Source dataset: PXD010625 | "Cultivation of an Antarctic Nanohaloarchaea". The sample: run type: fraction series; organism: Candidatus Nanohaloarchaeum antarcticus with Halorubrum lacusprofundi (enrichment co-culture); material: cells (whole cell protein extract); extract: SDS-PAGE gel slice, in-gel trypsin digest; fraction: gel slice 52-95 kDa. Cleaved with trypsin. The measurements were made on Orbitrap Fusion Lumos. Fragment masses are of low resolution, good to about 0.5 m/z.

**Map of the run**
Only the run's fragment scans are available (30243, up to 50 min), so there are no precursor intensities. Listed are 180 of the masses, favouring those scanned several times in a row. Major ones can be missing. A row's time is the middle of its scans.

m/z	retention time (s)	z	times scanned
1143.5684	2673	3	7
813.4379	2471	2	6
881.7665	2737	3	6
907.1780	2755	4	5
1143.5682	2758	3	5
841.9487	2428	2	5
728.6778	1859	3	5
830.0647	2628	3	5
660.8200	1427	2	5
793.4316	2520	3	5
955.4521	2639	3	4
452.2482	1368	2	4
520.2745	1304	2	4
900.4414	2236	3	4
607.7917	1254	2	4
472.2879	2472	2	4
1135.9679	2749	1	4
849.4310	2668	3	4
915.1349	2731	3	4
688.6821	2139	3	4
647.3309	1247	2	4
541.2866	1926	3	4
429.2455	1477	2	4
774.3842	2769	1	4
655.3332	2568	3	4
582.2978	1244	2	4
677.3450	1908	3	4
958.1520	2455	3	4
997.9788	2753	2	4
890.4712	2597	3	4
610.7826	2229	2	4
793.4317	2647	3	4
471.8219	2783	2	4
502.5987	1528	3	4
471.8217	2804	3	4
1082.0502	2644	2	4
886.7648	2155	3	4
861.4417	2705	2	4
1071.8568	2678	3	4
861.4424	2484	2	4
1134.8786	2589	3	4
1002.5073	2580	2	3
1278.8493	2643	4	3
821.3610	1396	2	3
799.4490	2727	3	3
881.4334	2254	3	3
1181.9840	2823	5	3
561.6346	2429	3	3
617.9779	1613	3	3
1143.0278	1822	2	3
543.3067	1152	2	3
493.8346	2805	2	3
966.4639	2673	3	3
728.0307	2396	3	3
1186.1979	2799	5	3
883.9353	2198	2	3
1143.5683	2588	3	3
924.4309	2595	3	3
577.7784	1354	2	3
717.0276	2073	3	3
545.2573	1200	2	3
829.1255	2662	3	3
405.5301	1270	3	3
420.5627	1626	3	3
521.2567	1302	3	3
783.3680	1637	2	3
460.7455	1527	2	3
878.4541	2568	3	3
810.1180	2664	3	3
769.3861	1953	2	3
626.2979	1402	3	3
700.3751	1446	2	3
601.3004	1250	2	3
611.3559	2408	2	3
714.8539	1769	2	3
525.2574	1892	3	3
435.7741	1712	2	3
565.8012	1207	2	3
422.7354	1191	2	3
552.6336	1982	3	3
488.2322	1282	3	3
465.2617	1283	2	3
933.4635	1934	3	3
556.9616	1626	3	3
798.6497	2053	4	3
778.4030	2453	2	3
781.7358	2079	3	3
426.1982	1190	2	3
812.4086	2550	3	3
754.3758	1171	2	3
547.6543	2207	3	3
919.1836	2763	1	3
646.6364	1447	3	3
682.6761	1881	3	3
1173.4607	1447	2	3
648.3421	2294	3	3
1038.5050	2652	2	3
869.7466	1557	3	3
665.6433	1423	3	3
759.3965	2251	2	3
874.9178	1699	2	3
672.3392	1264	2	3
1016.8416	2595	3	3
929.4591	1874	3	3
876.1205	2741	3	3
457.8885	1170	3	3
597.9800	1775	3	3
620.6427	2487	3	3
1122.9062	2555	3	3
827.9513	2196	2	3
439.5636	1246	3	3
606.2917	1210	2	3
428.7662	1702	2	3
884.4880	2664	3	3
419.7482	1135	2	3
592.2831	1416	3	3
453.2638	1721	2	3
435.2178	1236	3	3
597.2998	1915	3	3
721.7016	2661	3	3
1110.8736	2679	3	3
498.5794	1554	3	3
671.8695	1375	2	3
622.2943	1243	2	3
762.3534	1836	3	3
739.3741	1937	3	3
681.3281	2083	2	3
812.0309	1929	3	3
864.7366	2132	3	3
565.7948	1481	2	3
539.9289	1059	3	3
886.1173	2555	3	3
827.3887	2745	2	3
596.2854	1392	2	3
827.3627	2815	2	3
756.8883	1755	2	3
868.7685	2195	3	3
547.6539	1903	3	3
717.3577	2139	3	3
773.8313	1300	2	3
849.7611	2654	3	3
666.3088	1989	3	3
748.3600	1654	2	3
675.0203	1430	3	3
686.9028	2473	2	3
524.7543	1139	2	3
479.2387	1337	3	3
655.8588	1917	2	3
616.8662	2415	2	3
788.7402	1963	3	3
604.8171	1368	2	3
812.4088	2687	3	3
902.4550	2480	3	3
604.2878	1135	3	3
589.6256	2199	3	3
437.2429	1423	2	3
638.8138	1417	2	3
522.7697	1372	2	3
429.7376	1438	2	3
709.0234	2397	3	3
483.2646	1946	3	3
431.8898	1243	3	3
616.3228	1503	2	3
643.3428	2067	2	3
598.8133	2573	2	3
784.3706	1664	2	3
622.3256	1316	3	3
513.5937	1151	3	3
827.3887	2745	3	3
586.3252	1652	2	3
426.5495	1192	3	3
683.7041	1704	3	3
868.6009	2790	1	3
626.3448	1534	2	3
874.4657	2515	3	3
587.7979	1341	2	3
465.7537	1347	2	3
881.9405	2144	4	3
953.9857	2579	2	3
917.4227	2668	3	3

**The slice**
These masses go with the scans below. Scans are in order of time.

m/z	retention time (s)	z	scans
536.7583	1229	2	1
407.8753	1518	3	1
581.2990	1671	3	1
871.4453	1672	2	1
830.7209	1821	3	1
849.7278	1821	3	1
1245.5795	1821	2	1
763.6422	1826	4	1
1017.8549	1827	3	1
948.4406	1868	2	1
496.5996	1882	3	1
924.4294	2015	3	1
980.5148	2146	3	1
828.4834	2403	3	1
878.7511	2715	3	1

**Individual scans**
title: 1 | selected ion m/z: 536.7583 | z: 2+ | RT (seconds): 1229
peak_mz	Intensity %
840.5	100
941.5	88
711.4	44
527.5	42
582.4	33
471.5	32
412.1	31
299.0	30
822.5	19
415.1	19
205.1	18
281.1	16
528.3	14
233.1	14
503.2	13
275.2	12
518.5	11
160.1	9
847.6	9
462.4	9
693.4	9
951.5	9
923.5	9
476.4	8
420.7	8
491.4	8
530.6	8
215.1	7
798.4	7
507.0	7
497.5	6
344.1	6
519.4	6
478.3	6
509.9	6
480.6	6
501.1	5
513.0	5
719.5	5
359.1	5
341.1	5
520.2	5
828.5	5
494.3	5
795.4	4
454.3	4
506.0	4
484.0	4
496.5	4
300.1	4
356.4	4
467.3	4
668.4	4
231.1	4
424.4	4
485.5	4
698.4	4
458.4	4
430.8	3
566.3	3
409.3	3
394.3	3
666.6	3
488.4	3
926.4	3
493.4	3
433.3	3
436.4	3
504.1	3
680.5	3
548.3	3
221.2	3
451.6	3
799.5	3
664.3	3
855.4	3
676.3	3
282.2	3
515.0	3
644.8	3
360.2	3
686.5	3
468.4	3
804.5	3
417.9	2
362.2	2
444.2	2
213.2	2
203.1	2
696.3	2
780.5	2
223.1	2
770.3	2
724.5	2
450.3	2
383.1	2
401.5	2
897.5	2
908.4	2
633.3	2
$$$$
Putative peptide: MTEEGIHGAK (almost certain)
Peak labels: 205.1 is a2; 215.1 is b2-H2O; 233.1 is b2; 275.2 is y3; 344.1 is b3-H2O; 362.2 is b3; 394.3 is y4-H2O; 412.1 is y4; 420.7 is y8++; 462.4 is y9-H2O++; 471.5 is y9++; 527.5 is precursor-H2O++; 548.3 is b5; 582.4 is y6; 693.4 is y7-H2O; 711.4 is y7; 798.4 is b7; 799.5 is b7 iso1; 822.5 is y8-H2O; 840.5 is y8; 855.4 is b8; 908.4 is b9-H2O; 923.5 is y9-H2O; 926.4 is b9; 941.5 is y9

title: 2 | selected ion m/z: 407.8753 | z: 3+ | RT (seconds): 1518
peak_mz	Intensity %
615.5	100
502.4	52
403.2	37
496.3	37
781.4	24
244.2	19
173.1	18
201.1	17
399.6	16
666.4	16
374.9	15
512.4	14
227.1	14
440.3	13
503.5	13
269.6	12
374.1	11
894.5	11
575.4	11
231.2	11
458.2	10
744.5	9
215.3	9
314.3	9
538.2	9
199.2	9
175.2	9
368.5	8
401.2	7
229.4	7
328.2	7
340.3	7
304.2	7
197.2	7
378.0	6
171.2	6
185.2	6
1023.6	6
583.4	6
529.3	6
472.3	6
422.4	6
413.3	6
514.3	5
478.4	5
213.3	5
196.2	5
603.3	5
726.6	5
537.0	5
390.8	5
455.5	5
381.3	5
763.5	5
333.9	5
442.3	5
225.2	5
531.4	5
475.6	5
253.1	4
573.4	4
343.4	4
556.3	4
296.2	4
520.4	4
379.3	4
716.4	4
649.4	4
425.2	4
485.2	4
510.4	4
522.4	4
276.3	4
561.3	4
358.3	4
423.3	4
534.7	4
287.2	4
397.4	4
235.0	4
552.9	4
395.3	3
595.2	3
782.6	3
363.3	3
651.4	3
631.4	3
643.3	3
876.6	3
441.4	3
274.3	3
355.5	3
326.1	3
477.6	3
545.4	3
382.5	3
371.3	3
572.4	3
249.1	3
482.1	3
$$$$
Putative peptide: TPEIDGIDHPK (almost certain)
Peak labels: 171.2 is a2; 199.2 is b2; 227.1 is y2-NH3; 244.2 is y2; 269.6 is b5-H2O++; 328.2 is b3; 363.3 is y3-H2O; 381.3 is y3; 496.3 is y4; 512.4 is y9++; 538.2 is b10++ or b5-H2O; 556.3 is b5; 666.4 is y6; 781.4 is y7; 782.6 is y7 iso1; 894.5 is y8; 1023.6 is y9

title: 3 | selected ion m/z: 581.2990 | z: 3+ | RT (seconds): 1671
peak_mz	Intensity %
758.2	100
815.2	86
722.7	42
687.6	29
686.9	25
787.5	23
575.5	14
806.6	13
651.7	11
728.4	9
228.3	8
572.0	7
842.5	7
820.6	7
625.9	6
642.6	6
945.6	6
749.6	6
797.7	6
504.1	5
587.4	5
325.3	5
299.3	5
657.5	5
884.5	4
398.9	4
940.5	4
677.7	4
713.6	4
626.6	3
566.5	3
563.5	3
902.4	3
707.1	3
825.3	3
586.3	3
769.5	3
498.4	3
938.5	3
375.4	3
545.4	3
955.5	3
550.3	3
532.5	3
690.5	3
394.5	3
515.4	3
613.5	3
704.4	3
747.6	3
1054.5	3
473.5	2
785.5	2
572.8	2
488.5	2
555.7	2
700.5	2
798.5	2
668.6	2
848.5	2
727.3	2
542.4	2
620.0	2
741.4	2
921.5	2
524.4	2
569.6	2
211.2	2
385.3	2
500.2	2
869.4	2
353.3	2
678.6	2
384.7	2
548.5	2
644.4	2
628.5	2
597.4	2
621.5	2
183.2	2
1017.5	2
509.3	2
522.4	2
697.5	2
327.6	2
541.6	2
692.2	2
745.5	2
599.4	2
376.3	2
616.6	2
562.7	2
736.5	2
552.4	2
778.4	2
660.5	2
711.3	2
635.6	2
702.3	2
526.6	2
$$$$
Putative peptide: INAAAQRDDPDSLLSR (almost certain)
Peak labels: 228.3 is b2; 299.3 is b3; 375.4 is y3; 488.5 is y4; 575.5 is y5; 651.7 is y11++; 686.9 is y12++; 690.5 is y6; 722.7 is y13++; 758.2 is y14++; 787.5 is y7; 815.2 is y15++; 902.4 is y8; 955.5 is b9

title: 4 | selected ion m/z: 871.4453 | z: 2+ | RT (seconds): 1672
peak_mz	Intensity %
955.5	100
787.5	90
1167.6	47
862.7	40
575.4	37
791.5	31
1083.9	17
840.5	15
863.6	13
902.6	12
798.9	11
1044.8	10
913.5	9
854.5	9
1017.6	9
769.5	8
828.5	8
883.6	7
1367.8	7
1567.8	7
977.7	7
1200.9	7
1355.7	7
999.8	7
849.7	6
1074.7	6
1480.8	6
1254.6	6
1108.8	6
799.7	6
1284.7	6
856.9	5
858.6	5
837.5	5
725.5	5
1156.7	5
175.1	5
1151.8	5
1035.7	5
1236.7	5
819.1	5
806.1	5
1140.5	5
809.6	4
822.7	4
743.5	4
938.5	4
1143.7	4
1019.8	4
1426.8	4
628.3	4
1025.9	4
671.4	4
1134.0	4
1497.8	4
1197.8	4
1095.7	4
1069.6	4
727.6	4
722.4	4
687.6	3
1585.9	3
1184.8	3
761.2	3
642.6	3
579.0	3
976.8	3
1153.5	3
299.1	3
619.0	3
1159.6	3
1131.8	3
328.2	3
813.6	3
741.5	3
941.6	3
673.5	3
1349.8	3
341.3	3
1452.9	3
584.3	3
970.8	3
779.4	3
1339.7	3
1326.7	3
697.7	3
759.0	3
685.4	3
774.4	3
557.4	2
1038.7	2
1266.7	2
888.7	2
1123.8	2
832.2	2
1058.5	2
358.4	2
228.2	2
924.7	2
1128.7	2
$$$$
The same neutral mass as scan 3, in a different charge state and at about the same time. Shared peaks include that scan's b2, b9, y5, y7, y8 and y13++.
Putative peptide: INAAAQRDDPDSLLSR (almost certain)
Peak labels: 228.2 is b2; 358.4 is y3-NH3; 557.4 is y5-H2O; 575.4 is y5; 673.5 is y6-NH3; 722.4 is y13++; 725.5 is b7; 769.5 is y7-H2O; 787.5 is y7; 840.5 is b8; 862.7 is precursor-H2O++; 902.6 is y8; 938.5 is b9-NH3; 955.5 is b9; 1017.6 is y9; 1156.7 is y10-NH3; 1167.6 is b11; 1236.7 is b12-H2O; 1254.6 is b12; 1284.7 is y11-NH3; 1339.7 is a13; 1349.8 is b13-H2O; 1355.7 is y12-NH3; 1367.8 is b13; 1426.8 is y13-NH3; 1480.8 is b14; 1497.8 is y14-NH3; 1567.8 is b15

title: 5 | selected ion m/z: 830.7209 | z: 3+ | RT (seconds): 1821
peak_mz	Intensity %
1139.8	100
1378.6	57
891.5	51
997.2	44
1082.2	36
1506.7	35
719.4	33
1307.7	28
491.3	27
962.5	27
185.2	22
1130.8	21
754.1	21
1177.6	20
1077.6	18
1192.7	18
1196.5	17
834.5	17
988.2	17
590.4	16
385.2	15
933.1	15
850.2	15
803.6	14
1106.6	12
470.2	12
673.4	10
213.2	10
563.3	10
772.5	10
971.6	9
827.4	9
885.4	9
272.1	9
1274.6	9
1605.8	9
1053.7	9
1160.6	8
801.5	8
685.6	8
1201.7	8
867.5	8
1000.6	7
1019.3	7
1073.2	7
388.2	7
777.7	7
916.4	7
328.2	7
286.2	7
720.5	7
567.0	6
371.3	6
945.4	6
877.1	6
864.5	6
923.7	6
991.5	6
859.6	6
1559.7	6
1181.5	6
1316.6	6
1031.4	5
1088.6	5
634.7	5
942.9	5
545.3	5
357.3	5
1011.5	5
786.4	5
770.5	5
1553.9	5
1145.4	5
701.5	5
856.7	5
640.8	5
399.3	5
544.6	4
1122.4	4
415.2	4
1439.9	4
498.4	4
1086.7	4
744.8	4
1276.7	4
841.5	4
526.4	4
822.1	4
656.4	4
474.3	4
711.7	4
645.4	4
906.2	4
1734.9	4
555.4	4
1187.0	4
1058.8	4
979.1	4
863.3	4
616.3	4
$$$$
Putative peptide: VLDGIEEEVKADDDAGDEVGTTGR (almost certain)
Peak labels: 185.2 is a2; 213.2 is b2; 328.2 is b3; 357.3 is a4; 385.2 is b4; 474.3 is y5-NH3; 491.3 is y5; 498.4 is b5; 590.4 is y6; 719.4 is y7; 720.5 is y7 iso1; 754.1 is y15++; 803.6 is y16++; 834.5 is y8; 867.5 is b8-H2O; 885.4 is b8; 891.5 is y9; 962.5 is y10; 997.2 is y19++; 1000.6 is b19++; 1053.7 is y20++; 1077.6 is y11; 1082.2 is y21++; 1139.8 is y22++; 1192.7 is y12; 1307.7 is y13; 1378.6 is y14; 1506.7 is y15; 1605.8 is y16; 1734.9 is y17

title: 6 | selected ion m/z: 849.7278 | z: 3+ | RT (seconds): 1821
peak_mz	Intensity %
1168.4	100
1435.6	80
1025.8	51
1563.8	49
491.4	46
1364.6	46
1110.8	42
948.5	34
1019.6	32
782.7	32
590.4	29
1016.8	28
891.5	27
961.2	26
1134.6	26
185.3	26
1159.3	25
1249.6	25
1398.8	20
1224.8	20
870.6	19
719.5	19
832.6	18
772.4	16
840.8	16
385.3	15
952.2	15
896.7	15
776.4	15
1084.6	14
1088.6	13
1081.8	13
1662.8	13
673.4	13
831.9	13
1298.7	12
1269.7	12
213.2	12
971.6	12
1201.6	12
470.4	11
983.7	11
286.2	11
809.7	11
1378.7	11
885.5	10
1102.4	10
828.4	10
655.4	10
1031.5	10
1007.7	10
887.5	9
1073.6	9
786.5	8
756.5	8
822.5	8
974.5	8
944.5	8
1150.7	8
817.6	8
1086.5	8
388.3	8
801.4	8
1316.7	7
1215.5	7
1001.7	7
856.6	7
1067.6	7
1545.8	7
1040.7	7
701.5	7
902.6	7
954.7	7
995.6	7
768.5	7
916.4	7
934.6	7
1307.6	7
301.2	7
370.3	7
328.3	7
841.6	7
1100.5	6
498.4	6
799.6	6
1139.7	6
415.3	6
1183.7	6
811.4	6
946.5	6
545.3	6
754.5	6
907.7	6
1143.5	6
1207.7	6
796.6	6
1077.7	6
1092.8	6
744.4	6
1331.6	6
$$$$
Relative to scan 5, the neutral mass is about 57.02 Da heavier. Shared peaks include that scan's b2, b3, b4, b5, b8, y5, y6 and y7. Moved by the same mass: scan 5's y8 to 891.5, y9 to 948.5, y10 to 1019.6, y11 to 1134.6, y12 to 1249.6.
Putative peptide: VLDGIEEEVKADDDAGD[+57.0215]EVGTTGR (about even); or VLDGIEEEVKADDDAGDE[+57.0215]VGTTGR (less likely)
The peaks do not settle the modification site.
Peak labels, assuming the first: 185.3 is a2; 213.2 is b2; 328.3 is b3; 385.3 is b4; 470.4 is a5; 491.4 is y5; 498.4 is b5; 590.4 is y6; 701.5 is y7-H2O; 719.5 is y7; 756.5 is b7; 782.7 is y15++; 831.9 is y16++; 885.5 is b8; 887.5 is y17-H2O++; 891.5 is y8; 896.7 is y17++; 948.5 is y9; 952.2 is y18-H2O++; 961.2 is y18++; 1019.6 is y10; 1025.8 is y19++; 1110.8 is y21++; 1134.6 is y11; 1168.4 is y22++; 1183.7 is b11; 1224.8 is y23++; 1249.6 is y12; 1298.7 is b12; 1364.6 is y13; 1435.6 is y14; 1545.8 is y15-H2O; 1563.8 is y15; 1662.8 is y16

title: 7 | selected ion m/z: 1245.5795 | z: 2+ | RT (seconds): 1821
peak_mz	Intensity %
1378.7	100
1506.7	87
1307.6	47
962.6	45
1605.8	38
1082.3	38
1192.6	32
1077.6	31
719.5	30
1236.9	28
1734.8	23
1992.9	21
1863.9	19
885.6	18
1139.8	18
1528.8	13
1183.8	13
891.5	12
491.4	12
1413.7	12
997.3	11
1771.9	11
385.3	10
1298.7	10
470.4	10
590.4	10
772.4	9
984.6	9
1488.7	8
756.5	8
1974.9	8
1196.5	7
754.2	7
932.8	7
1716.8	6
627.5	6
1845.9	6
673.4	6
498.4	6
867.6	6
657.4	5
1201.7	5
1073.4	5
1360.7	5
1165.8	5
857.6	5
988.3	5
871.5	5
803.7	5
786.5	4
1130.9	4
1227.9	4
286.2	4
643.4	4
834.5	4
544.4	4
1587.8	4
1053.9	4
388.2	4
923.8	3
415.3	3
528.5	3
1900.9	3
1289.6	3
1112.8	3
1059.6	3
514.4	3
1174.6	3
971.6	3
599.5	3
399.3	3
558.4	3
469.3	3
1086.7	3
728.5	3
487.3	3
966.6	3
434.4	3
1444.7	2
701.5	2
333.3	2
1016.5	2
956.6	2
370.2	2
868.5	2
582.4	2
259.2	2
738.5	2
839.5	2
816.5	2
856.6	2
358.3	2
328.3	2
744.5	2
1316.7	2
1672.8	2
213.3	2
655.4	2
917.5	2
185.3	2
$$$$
Same neutral mass as scan 5, at another charge and at about the same time. Shared peaks include scan 5's y14, y15, y16, y16++, y17, y19++, y21++ and y22++.
Putative peptide: VLDGIEEEVKADDDAGDEVGTTGR (almost certain)
Peak labels: 185.3 is a2; 213.3 is b2; 328.3 is b3; 333.3 is y3; 385.3 is b4; 434.4 is y4; 470.4 is a5; 491.4 is y5; 498.4 is b5; 590.4 is y6; 599.5 is a6; 627.5 is b6; 701.5 is y7-H2O; 719.5 is y7; 728.5 is a7; 738.5 is b7-H2O; 756.5 is b7; 803.7 is y16++; 816.5 is y8-H2O; 834.5 is y8; 857.6 is a8; 867.6 is b8-H2O; 868.5 is b8-H2O iso1; 885.6 is b8; 891.5 is y9; 956.6 is a9; 962.6 is y10; 966.6 is b9-H2O; 984.6 is b9; 997.3 is y19++; 1059.6 is y11-H2O; 1077.6 is y11; 1082.3 is y21++; 1112.8 is b10; 1139.8 is y22++; 1165.8 is b11-H2O; 1174.6 is y12-H2O; 1183.8 is b11; 1192.6 is y12; 1236.9 is precursor-H2O++; 1289.6 is y13-H2O; 1298.7 is b12; 1307.6 is y13; 1360.7 is y14-H2O; 1378.7 is y14; 1413.7 is b13; 1488.7 is y15-H2O; 1506.7 is y15; 1528.8 is b14; 1587.8 is y16-H2O; 1605.8 is y16; 1716.8 is y17-H2O; 1734.8 is y17; 1771.9 is b17; 1845.9 is y18-H2O; 1863.9 is y18; 1900.9 is b18; 1974.9 is y19-H2O; 1992.9 is y19

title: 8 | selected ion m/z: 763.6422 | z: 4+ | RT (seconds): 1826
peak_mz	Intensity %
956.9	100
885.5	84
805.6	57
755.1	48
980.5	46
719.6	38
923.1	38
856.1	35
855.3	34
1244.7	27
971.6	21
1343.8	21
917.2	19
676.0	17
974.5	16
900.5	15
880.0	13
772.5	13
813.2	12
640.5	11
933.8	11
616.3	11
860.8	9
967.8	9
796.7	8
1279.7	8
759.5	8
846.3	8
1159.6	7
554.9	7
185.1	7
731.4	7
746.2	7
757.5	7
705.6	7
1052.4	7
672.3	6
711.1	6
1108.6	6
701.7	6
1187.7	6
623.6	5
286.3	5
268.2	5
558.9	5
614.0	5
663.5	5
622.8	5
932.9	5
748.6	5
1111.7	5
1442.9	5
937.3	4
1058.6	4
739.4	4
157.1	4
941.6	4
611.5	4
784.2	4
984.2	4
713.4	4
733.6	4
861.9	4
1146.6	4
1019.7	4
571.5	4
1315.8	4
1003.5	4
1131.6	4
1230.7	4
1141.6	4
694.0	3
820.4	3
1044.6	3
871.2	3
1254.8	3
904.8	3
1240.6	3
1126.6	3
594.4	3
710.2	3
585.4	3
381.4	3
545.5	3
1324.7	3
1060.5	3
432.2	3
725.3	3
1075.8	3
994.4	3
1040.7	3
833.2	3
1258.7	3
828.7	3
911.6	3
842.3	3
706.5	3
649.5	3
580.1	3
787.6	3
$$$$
Putative peptide: IATLSESEREAGVVTASAGNHAQGVALAADR (almost certain)
Peak labels: 185.1 is b2; 268.2 is b3-H2O; 286.3 is b3; 432.2 is y4; 545.5 is y5; 616.3 is y6; 640.5 is y13++; 676.0 is y14++; 719.6 is y15++; 755.1 is y16++; 772.5 is y8; 796.7 is y17-H2O++; 805.6 is y17++; 813.2 is y25+++ or b25+++; 855.3 is y18++; 856.1 is y26+++; 885.5 is y27+++; 900.5 is y9; 917.2 is y28-H2O+++ or y28-NH3+++; 923.1 is y28+++; 956.9 is y29+++; 971.6 is y10; 974.5 is y30-H2O+++ or y30-NH3+++; 980.5 is y30+++; 1108.6 is y11; 1187.7 is b11; 1244.7 is b12; 1279.7 is y13; 1343.8 is b13; 1442.9 is b14

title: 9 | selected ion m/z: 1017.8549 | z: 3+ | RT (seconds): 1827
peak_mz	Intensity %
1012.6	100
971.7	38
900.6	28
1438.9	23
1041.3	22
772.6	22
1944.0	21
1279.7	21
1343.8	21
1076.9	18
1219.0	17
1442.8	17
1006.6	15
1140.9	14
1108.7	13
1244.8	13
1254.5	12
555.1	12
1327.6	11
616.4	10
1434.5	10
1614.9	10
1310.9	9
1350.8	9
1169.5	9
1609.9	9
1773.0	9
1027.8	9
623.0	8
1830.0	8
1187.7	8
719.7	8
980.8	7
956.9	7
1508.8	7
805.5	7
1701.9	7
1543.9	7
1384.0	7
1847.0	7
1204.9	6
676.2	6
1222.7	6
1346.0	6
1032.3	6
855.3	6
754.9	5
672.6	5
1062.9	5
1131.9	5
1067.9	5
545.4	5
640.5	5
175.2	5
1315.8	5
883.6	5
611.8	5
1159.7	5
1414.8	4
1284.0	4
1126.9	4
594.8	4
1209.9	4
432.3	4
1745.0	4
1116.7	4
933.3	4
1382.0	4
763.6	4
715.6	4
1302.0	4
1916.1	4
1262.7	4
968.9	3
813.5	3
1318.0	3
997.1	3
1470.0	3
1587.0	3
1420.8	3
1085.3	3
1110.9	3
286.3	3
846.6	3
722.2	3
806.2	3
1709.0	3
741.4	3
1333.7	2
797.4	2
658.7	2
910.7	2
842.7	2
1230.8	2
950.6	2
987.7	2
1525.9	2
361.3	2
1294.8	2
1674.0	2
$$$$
The same neutral mass as scan 8, at another charge and at about the same time. Shared peaks include that scan's y4, y5, y6, y9, y10, y11, y13 and y17++.
Putative peptide: IATLSESEREAGVVTASAGNHAQGVALAADR (almost certain)
Peak labels: 175.2 is y1; 286.3 is b3; 361.3 is y3; 432.3 is y4; 545.4 is y5; 555.1 is y11++; 616.4 is y6; 623.0 is b12++; 672.6 is b13++; 715.6 is y7; 772.6 is y8 or b15++; 805.5 is y17++; 883.6 is y9-NH3; 900.6 is y9; 971.7 is y10; 987.7 is b9; 1041.3 is b21++; 1076.9 is b22++; 1108.7 is y11; 1116.7 is b10; 1140.9 is b23++; 1159.7 is a11; 1169.5 is b24++; 1187.7 is b11; 1219.0 is b25++ or y25++; 1222.7 is y12; 1244.8 is b12; 1254.5 is b26++; 1262.7 is y13-NH3; 1279.7 is y13; 1284.0 is y26++; 1310.9 is b27++; 1315.8 is a13; 1327.6 is y27++; 1343.8 is b13; 1350.8 is y14; 1382.0 is b29++; 1384.0 is y28++; 1414.8 is a14; 1434.5 is y29++; 1442.8 is b14; 1470.0 is y30++; 1508.8 is y16; 1525.9 is b15-H2O; 1543.9 is b15; 1609.9 is y17; 1614.9 is b16; 1701.9 is b17; 1709.0 is y18; 1773.0 is b18; 1830.0 is b19; 1847.0 is y20-H2O; 1944.0 is b20

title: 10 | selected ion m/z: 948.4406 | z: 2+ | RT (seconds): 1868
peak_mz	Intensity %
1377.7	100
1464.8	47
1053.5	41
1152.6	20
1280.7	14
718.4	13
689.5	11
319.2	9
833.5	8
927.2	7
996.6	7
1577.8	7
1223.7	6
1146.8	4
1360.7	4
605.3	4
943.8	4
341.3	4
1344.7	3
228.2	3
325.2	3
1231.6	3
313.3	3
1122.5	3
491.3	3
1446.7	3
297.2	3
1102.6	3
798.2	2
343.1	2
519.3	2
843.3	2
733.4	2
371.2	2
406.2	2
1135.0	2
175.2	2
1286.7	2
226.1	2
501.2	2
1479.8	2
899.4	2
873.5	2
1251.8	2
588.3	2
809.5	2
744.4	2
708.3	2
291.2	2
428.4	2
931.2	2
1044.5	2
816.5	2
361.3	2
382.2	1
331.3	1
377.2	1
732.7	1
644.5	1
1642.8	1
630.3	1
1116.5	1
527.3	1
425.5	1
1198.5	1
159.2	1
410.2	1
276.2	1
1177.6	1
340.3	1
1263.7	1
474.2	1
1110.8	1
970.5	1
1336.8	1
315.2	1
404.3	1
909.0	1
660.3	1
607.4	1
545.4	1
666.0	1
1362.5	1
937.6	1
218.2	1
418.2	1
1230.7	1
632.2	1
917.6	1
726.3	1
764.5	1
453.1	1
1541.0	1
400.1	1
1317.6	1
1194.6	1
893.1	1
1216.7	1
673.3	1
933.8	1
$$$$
Putative peptide: TGC[+57.0215]ISPGAVGYDINC[+57.0215]GVR (almost certain)
Peak labels: 175.2 is y1; 313.3 is y3-H2O; 319.2 is b3; 519.3 is b5; 605.3 is y5; 689.5 is y13++; 718.4 is y6; 833.5 is y7; 996.6 is y8; 1053.5 is y9; 1152.6 is y10; 1223.7 is y11; 1280.7 is y12; 1360.7 is y13-NH3; 1377.7 is y13; 1446.7 is y14-H2O; 1464.8 is y14; 1577.8 is y15

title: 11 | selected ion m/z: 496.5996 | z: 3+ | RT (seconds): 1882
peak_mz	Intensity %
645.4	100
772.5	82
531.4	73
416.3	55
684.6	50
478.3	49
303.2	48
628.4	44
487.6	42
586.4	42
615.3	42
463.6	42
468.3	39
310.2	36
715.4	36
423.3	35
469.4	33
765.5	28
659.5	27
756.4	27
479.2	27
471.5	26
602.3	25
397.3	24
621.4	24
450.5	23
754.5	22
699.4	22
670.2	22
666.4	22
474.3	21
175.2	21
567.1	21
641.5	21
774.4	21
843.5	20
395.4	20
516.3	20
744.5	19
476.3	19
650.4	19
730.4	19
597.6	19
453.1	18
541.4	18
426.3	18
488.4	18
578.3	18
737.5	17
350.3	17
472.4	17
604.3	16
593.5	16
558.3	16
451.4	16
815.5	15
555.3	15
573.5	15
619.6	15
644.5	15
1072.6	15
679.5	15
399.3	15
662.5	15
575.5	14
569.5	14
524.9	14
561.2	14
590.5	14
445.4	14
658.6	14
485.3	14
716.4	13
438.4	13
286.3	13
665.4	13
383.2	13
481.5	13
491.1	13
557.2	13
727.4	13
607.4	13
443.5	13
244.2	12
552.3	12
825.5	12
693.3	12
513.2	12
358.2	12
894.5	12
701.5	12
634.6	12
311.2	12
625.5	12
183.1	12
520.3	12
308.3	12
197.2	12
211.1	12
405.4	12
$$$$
Putative peptide: IPVIYEGANDIQR (almost certain)
Peak labels: 175.2 is y1; 211.1 is b2; 303.2 is y2; 310.2 is b3; 358.2 is b6++; 395.4 is a4; 405.4 is b4-H2O; 416.3 is y3; 423.3 is b4; 531.4 is y4; 586.4 is b5; 593.5 is b11++; 628.4 is y5-NH3; 645.4 is y5; 715.4 is b6; 754.5 is b7-H2O; 772.5 is b7; 843.5 is b8; 1072.6 is b10

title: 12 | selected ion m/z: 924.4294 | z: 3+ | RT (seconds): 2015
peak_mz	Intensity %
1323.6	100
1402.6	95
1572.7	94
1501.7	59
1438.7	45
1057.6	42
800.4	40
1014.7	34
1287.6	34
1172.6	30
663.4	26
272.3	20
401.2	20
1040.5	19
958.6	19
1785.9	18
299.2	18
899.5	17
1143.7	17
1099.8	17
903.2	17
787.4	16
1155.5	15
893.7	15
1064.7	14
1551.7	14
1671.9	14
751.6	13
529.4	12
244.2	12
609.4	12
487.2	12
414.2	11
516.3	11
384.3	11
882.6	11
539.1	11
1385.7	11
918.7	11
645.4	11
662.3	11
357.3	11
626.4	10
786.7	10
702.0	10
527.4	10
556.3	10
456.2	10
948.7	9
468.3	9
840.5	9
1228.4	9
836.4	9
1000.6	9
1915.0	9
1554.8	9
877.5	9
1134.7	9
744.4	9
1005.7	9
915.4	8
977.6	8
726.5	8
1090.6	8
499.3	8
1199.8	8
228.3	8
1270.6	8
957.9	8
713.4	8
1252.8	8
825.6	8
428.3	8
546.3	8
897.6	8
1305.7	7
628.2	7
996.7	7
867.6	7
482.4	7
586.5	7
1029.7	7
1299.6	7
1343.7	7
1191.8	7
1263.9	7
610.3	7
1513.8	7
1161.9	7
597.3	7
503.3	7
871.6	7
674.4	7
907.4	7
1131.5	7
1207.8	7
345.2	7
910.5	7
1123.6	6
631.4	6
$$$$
Putative peptide: AATNESAVLENVAVDDDGTVHFDEPR (almost certain)
Peak labels: 244.2 is b3; 272.3 is y2; 384.3 is y3-NH3; 401.2 is y3; 487.2 is b5; 499.3 is y4-NH3; 516.3 is y4; 529.4 is y9++; 546.3 is a6; 556.3 is b6-H2O; 628.2 is b7-NH3; 645.4 is b7; 663.4 is y5; 702.0 is y12++; 726.5 is b8-H2O; 744.4 is b8; 751.6 is y13++; 800.4 is y6; 836.4 is y15++; 840.5 is b9-NH3; 877.5 is b18-H2O++ or y24+++; 893.7 is y16++; 899.5 is y7; 918.7 is precursor-H2O+++; 957.9 is y17++; 977.6 is b20-H2O++; 1000.6 is y8; 1005.7 is y18-H2O++; 1014.7 is y18++; 1040.5 is y9-NH3; 1057.6 is y9; 1090.6 is y20-H2O++; 1099.8 is y20++; 1155.5 is y10-NH3; 1172.6 is y10; 1207.8 is y22++; 1252.8 is b13-H2O; 1287.6 is y11; 1385.7 is y12-NH3; 1402.6 is y12; 1501.7 is y13; 1572.7 is y14; 1671.9 is y15; 1785.9 is y16; 1915.0 is y17

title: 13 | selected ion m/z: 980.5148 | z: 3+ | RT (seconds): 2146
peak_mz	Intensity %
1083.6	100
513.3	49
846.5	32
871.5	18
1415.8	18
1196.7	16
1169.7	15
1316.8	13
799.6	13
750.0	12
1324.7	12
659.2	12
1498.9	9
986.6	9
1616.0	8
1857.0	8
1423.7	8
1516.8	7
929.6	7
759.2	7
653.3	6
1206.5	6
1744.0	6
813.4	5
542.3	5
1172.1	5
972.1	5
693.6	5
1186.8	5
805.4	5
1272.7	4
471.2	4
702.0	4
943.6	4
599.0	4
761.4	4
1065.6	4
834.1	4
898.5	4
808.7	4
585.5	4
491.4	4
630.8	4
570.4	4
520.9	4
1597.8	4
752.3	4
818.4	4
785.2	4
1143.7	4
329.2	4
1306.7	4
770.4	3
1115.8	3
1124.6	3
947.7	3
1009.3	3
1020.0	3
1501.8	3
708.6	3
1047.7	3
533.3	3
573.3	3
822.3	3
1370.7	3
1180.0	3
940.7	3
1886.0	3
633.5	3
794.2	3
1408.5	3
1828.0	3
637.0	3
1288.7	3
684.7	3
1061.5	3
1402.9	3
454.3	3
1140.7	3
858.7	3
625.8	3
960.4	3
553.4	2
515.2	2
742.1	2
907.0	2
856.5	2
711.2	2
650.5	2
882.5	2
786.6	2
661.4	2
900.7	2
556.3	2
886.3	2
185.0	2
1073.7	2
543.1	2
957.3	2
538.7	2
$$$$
Putative peptide: LLEPAHGQPPEFVTVQLPDATADPQIR (almost certain)
Peak labels: 513.3 is y4; 520.9 is b10++; 659.2 is b12++; 661.4 is b6; 708.6 is b13++; 750.0 is b14-H2O++; 799.6 is b15-H2O++; 808.7 is b15++; 846.5 is b8; 871.5 is y8; 943.6 is b9; 986.6 is y9; 1047.7 is y19++; 1065.6 is y10-H2O; 1083.6 is y10; 1169.7 is b11; 1196.7 is y11; 1288.7 is a12; 1316.8 is b12; 1324.7 is y12; 1415.8 is b13; 1498.9 is b14-H2O; 1516.8 is b14; 1616.0 is b15; 1744.0 is b16; 1857.0 is b17

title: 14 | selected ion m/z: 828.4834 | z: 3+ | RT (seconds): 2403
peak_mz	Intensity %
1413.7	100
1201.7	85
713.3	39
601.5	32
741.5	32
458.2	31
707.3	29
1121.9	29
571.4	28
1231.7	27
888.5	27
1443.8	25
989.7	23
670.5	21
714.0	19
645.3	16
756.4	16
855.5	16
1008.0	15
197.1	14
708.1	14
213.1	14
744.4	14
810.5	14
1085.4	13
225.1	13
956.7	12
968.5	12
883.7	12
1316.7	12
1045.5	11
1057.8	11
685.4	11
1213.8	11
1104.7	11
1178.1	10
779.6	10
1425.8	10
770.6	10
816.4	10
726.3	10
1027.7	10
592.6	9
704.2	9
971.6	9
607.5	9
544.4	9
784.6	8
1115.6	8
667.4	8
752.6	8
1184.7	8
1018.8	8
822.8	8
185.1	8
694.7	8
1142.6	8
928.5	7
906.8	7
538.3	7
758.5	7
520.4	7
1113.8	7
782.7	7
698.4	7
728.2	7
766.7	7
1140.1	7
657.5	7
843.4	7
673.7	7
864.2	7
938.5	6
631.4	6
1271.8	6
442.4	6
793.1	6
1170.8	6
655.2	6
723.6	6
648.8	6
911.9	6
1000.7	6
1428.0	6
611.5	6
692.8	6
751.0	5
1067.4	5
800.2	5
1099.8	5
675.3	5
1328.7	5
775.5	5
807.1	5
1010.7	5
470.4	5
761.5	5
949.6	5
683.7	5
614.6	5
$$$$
Putative peptide: KIEVTGELGEGVTAKDVILTIIGK (almost certain)
Peak labels: 225.1 is b2-NH3; 470.4 is b4; 571.4 is b5; 657.5 is b13++; 692.8 is b14++; 928.5 is y18++; 971.6 is y9; 1008.0 is y20++; 1027.7 is b20++; 1099.8 is y10; 1113.8 is b11; 1121.9 is y22++; 1170.8 is y11; 1178.1 is y23++; 1271.8 is y12; 1428.0 is y14

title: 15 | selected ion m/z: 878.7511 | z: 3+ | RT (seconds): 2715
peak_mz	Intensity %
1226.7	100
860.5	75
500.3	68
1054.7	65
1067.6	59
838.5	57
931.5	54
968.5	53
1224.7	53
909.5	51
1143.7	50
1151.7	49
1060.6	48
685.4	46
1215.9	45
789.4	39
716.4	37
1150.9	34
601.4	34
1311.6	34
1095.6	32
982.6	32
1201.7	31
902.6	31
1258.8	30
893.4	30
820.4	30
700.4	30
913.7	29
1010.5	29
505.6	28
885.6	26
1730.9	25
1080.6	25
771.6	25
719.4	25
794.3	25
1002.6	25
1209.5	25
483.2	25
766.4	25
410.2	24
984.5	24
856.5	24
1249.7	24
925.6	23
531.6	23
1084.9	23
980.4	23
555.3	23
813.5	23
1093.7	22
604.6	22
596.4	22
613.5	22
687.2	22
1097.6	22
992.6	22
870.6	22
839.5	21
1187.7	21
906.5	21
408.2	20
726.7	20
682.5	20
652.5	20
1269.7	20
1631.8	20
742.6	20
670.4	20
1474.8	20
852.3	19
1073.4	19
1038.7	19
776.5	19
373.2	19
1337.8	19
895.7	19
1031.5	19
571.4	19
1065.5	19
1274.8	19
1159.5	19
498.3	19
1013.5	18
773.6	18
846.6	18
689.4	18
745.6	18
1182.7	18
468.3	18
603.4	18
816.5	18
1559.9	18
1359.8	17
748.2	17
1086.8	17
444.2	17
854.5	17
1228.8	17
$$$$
Putative peptide: DVHVFLQEVYEDVEAAADEVAER via the M+1 peak (almost certain)
Peak labels: 603.4 is y5; 700.4 is y6-H2O; 789.4 is y7; 860.5 is y8; 931.5 is y9; 968.5 is b8; 1060.6 is y10; 1067.6 is b9; 1080.6 is b19++; 1159.5 is y11; 1274.8 is y12; 1359.8 is b11; 1474.8 is b12

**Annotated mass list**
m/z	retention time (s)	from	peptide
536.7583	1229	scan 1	MTEEGIHGAK
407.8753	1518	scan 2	TPEIDGIDHPK
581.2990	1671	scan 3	INAAAQRDDPDSLLSR
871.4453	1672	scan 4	INAAAQRDDPDSLLSR
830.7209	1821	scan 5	VLDGIEEEVKADDDAGDEVGTTGR
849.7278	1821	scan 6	VLDGIEEEVKADDDAGD[+57.0215]EVGTTGR (site uncertain)
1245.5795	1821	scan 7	VLDGIEEEVKADDDAGDEVGTTGR
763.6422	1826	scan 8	IATLSESEREAGVVTASAGNHAQGVALAADR
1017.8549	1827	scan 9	IATLSESEREAGVVTASAGNHAQGVALAADR
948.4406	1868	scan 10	TGC[+57.0215]ISPGAVGYDINC[+57.0215]GVR
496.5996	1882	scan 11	IPVIYEGANDIQR
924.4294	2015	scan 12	AATNESAVLENVAVDDDGTVHFDEPR
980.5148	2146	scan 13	LLEPAHGQPPEFVTVQLPDATADPQIR
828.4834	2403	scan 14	KIEVTGELGEGVTAKDVILTIIGK
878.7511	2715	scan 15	DVHVFLQEVYEDVEAAADEVAER via the M+1 peak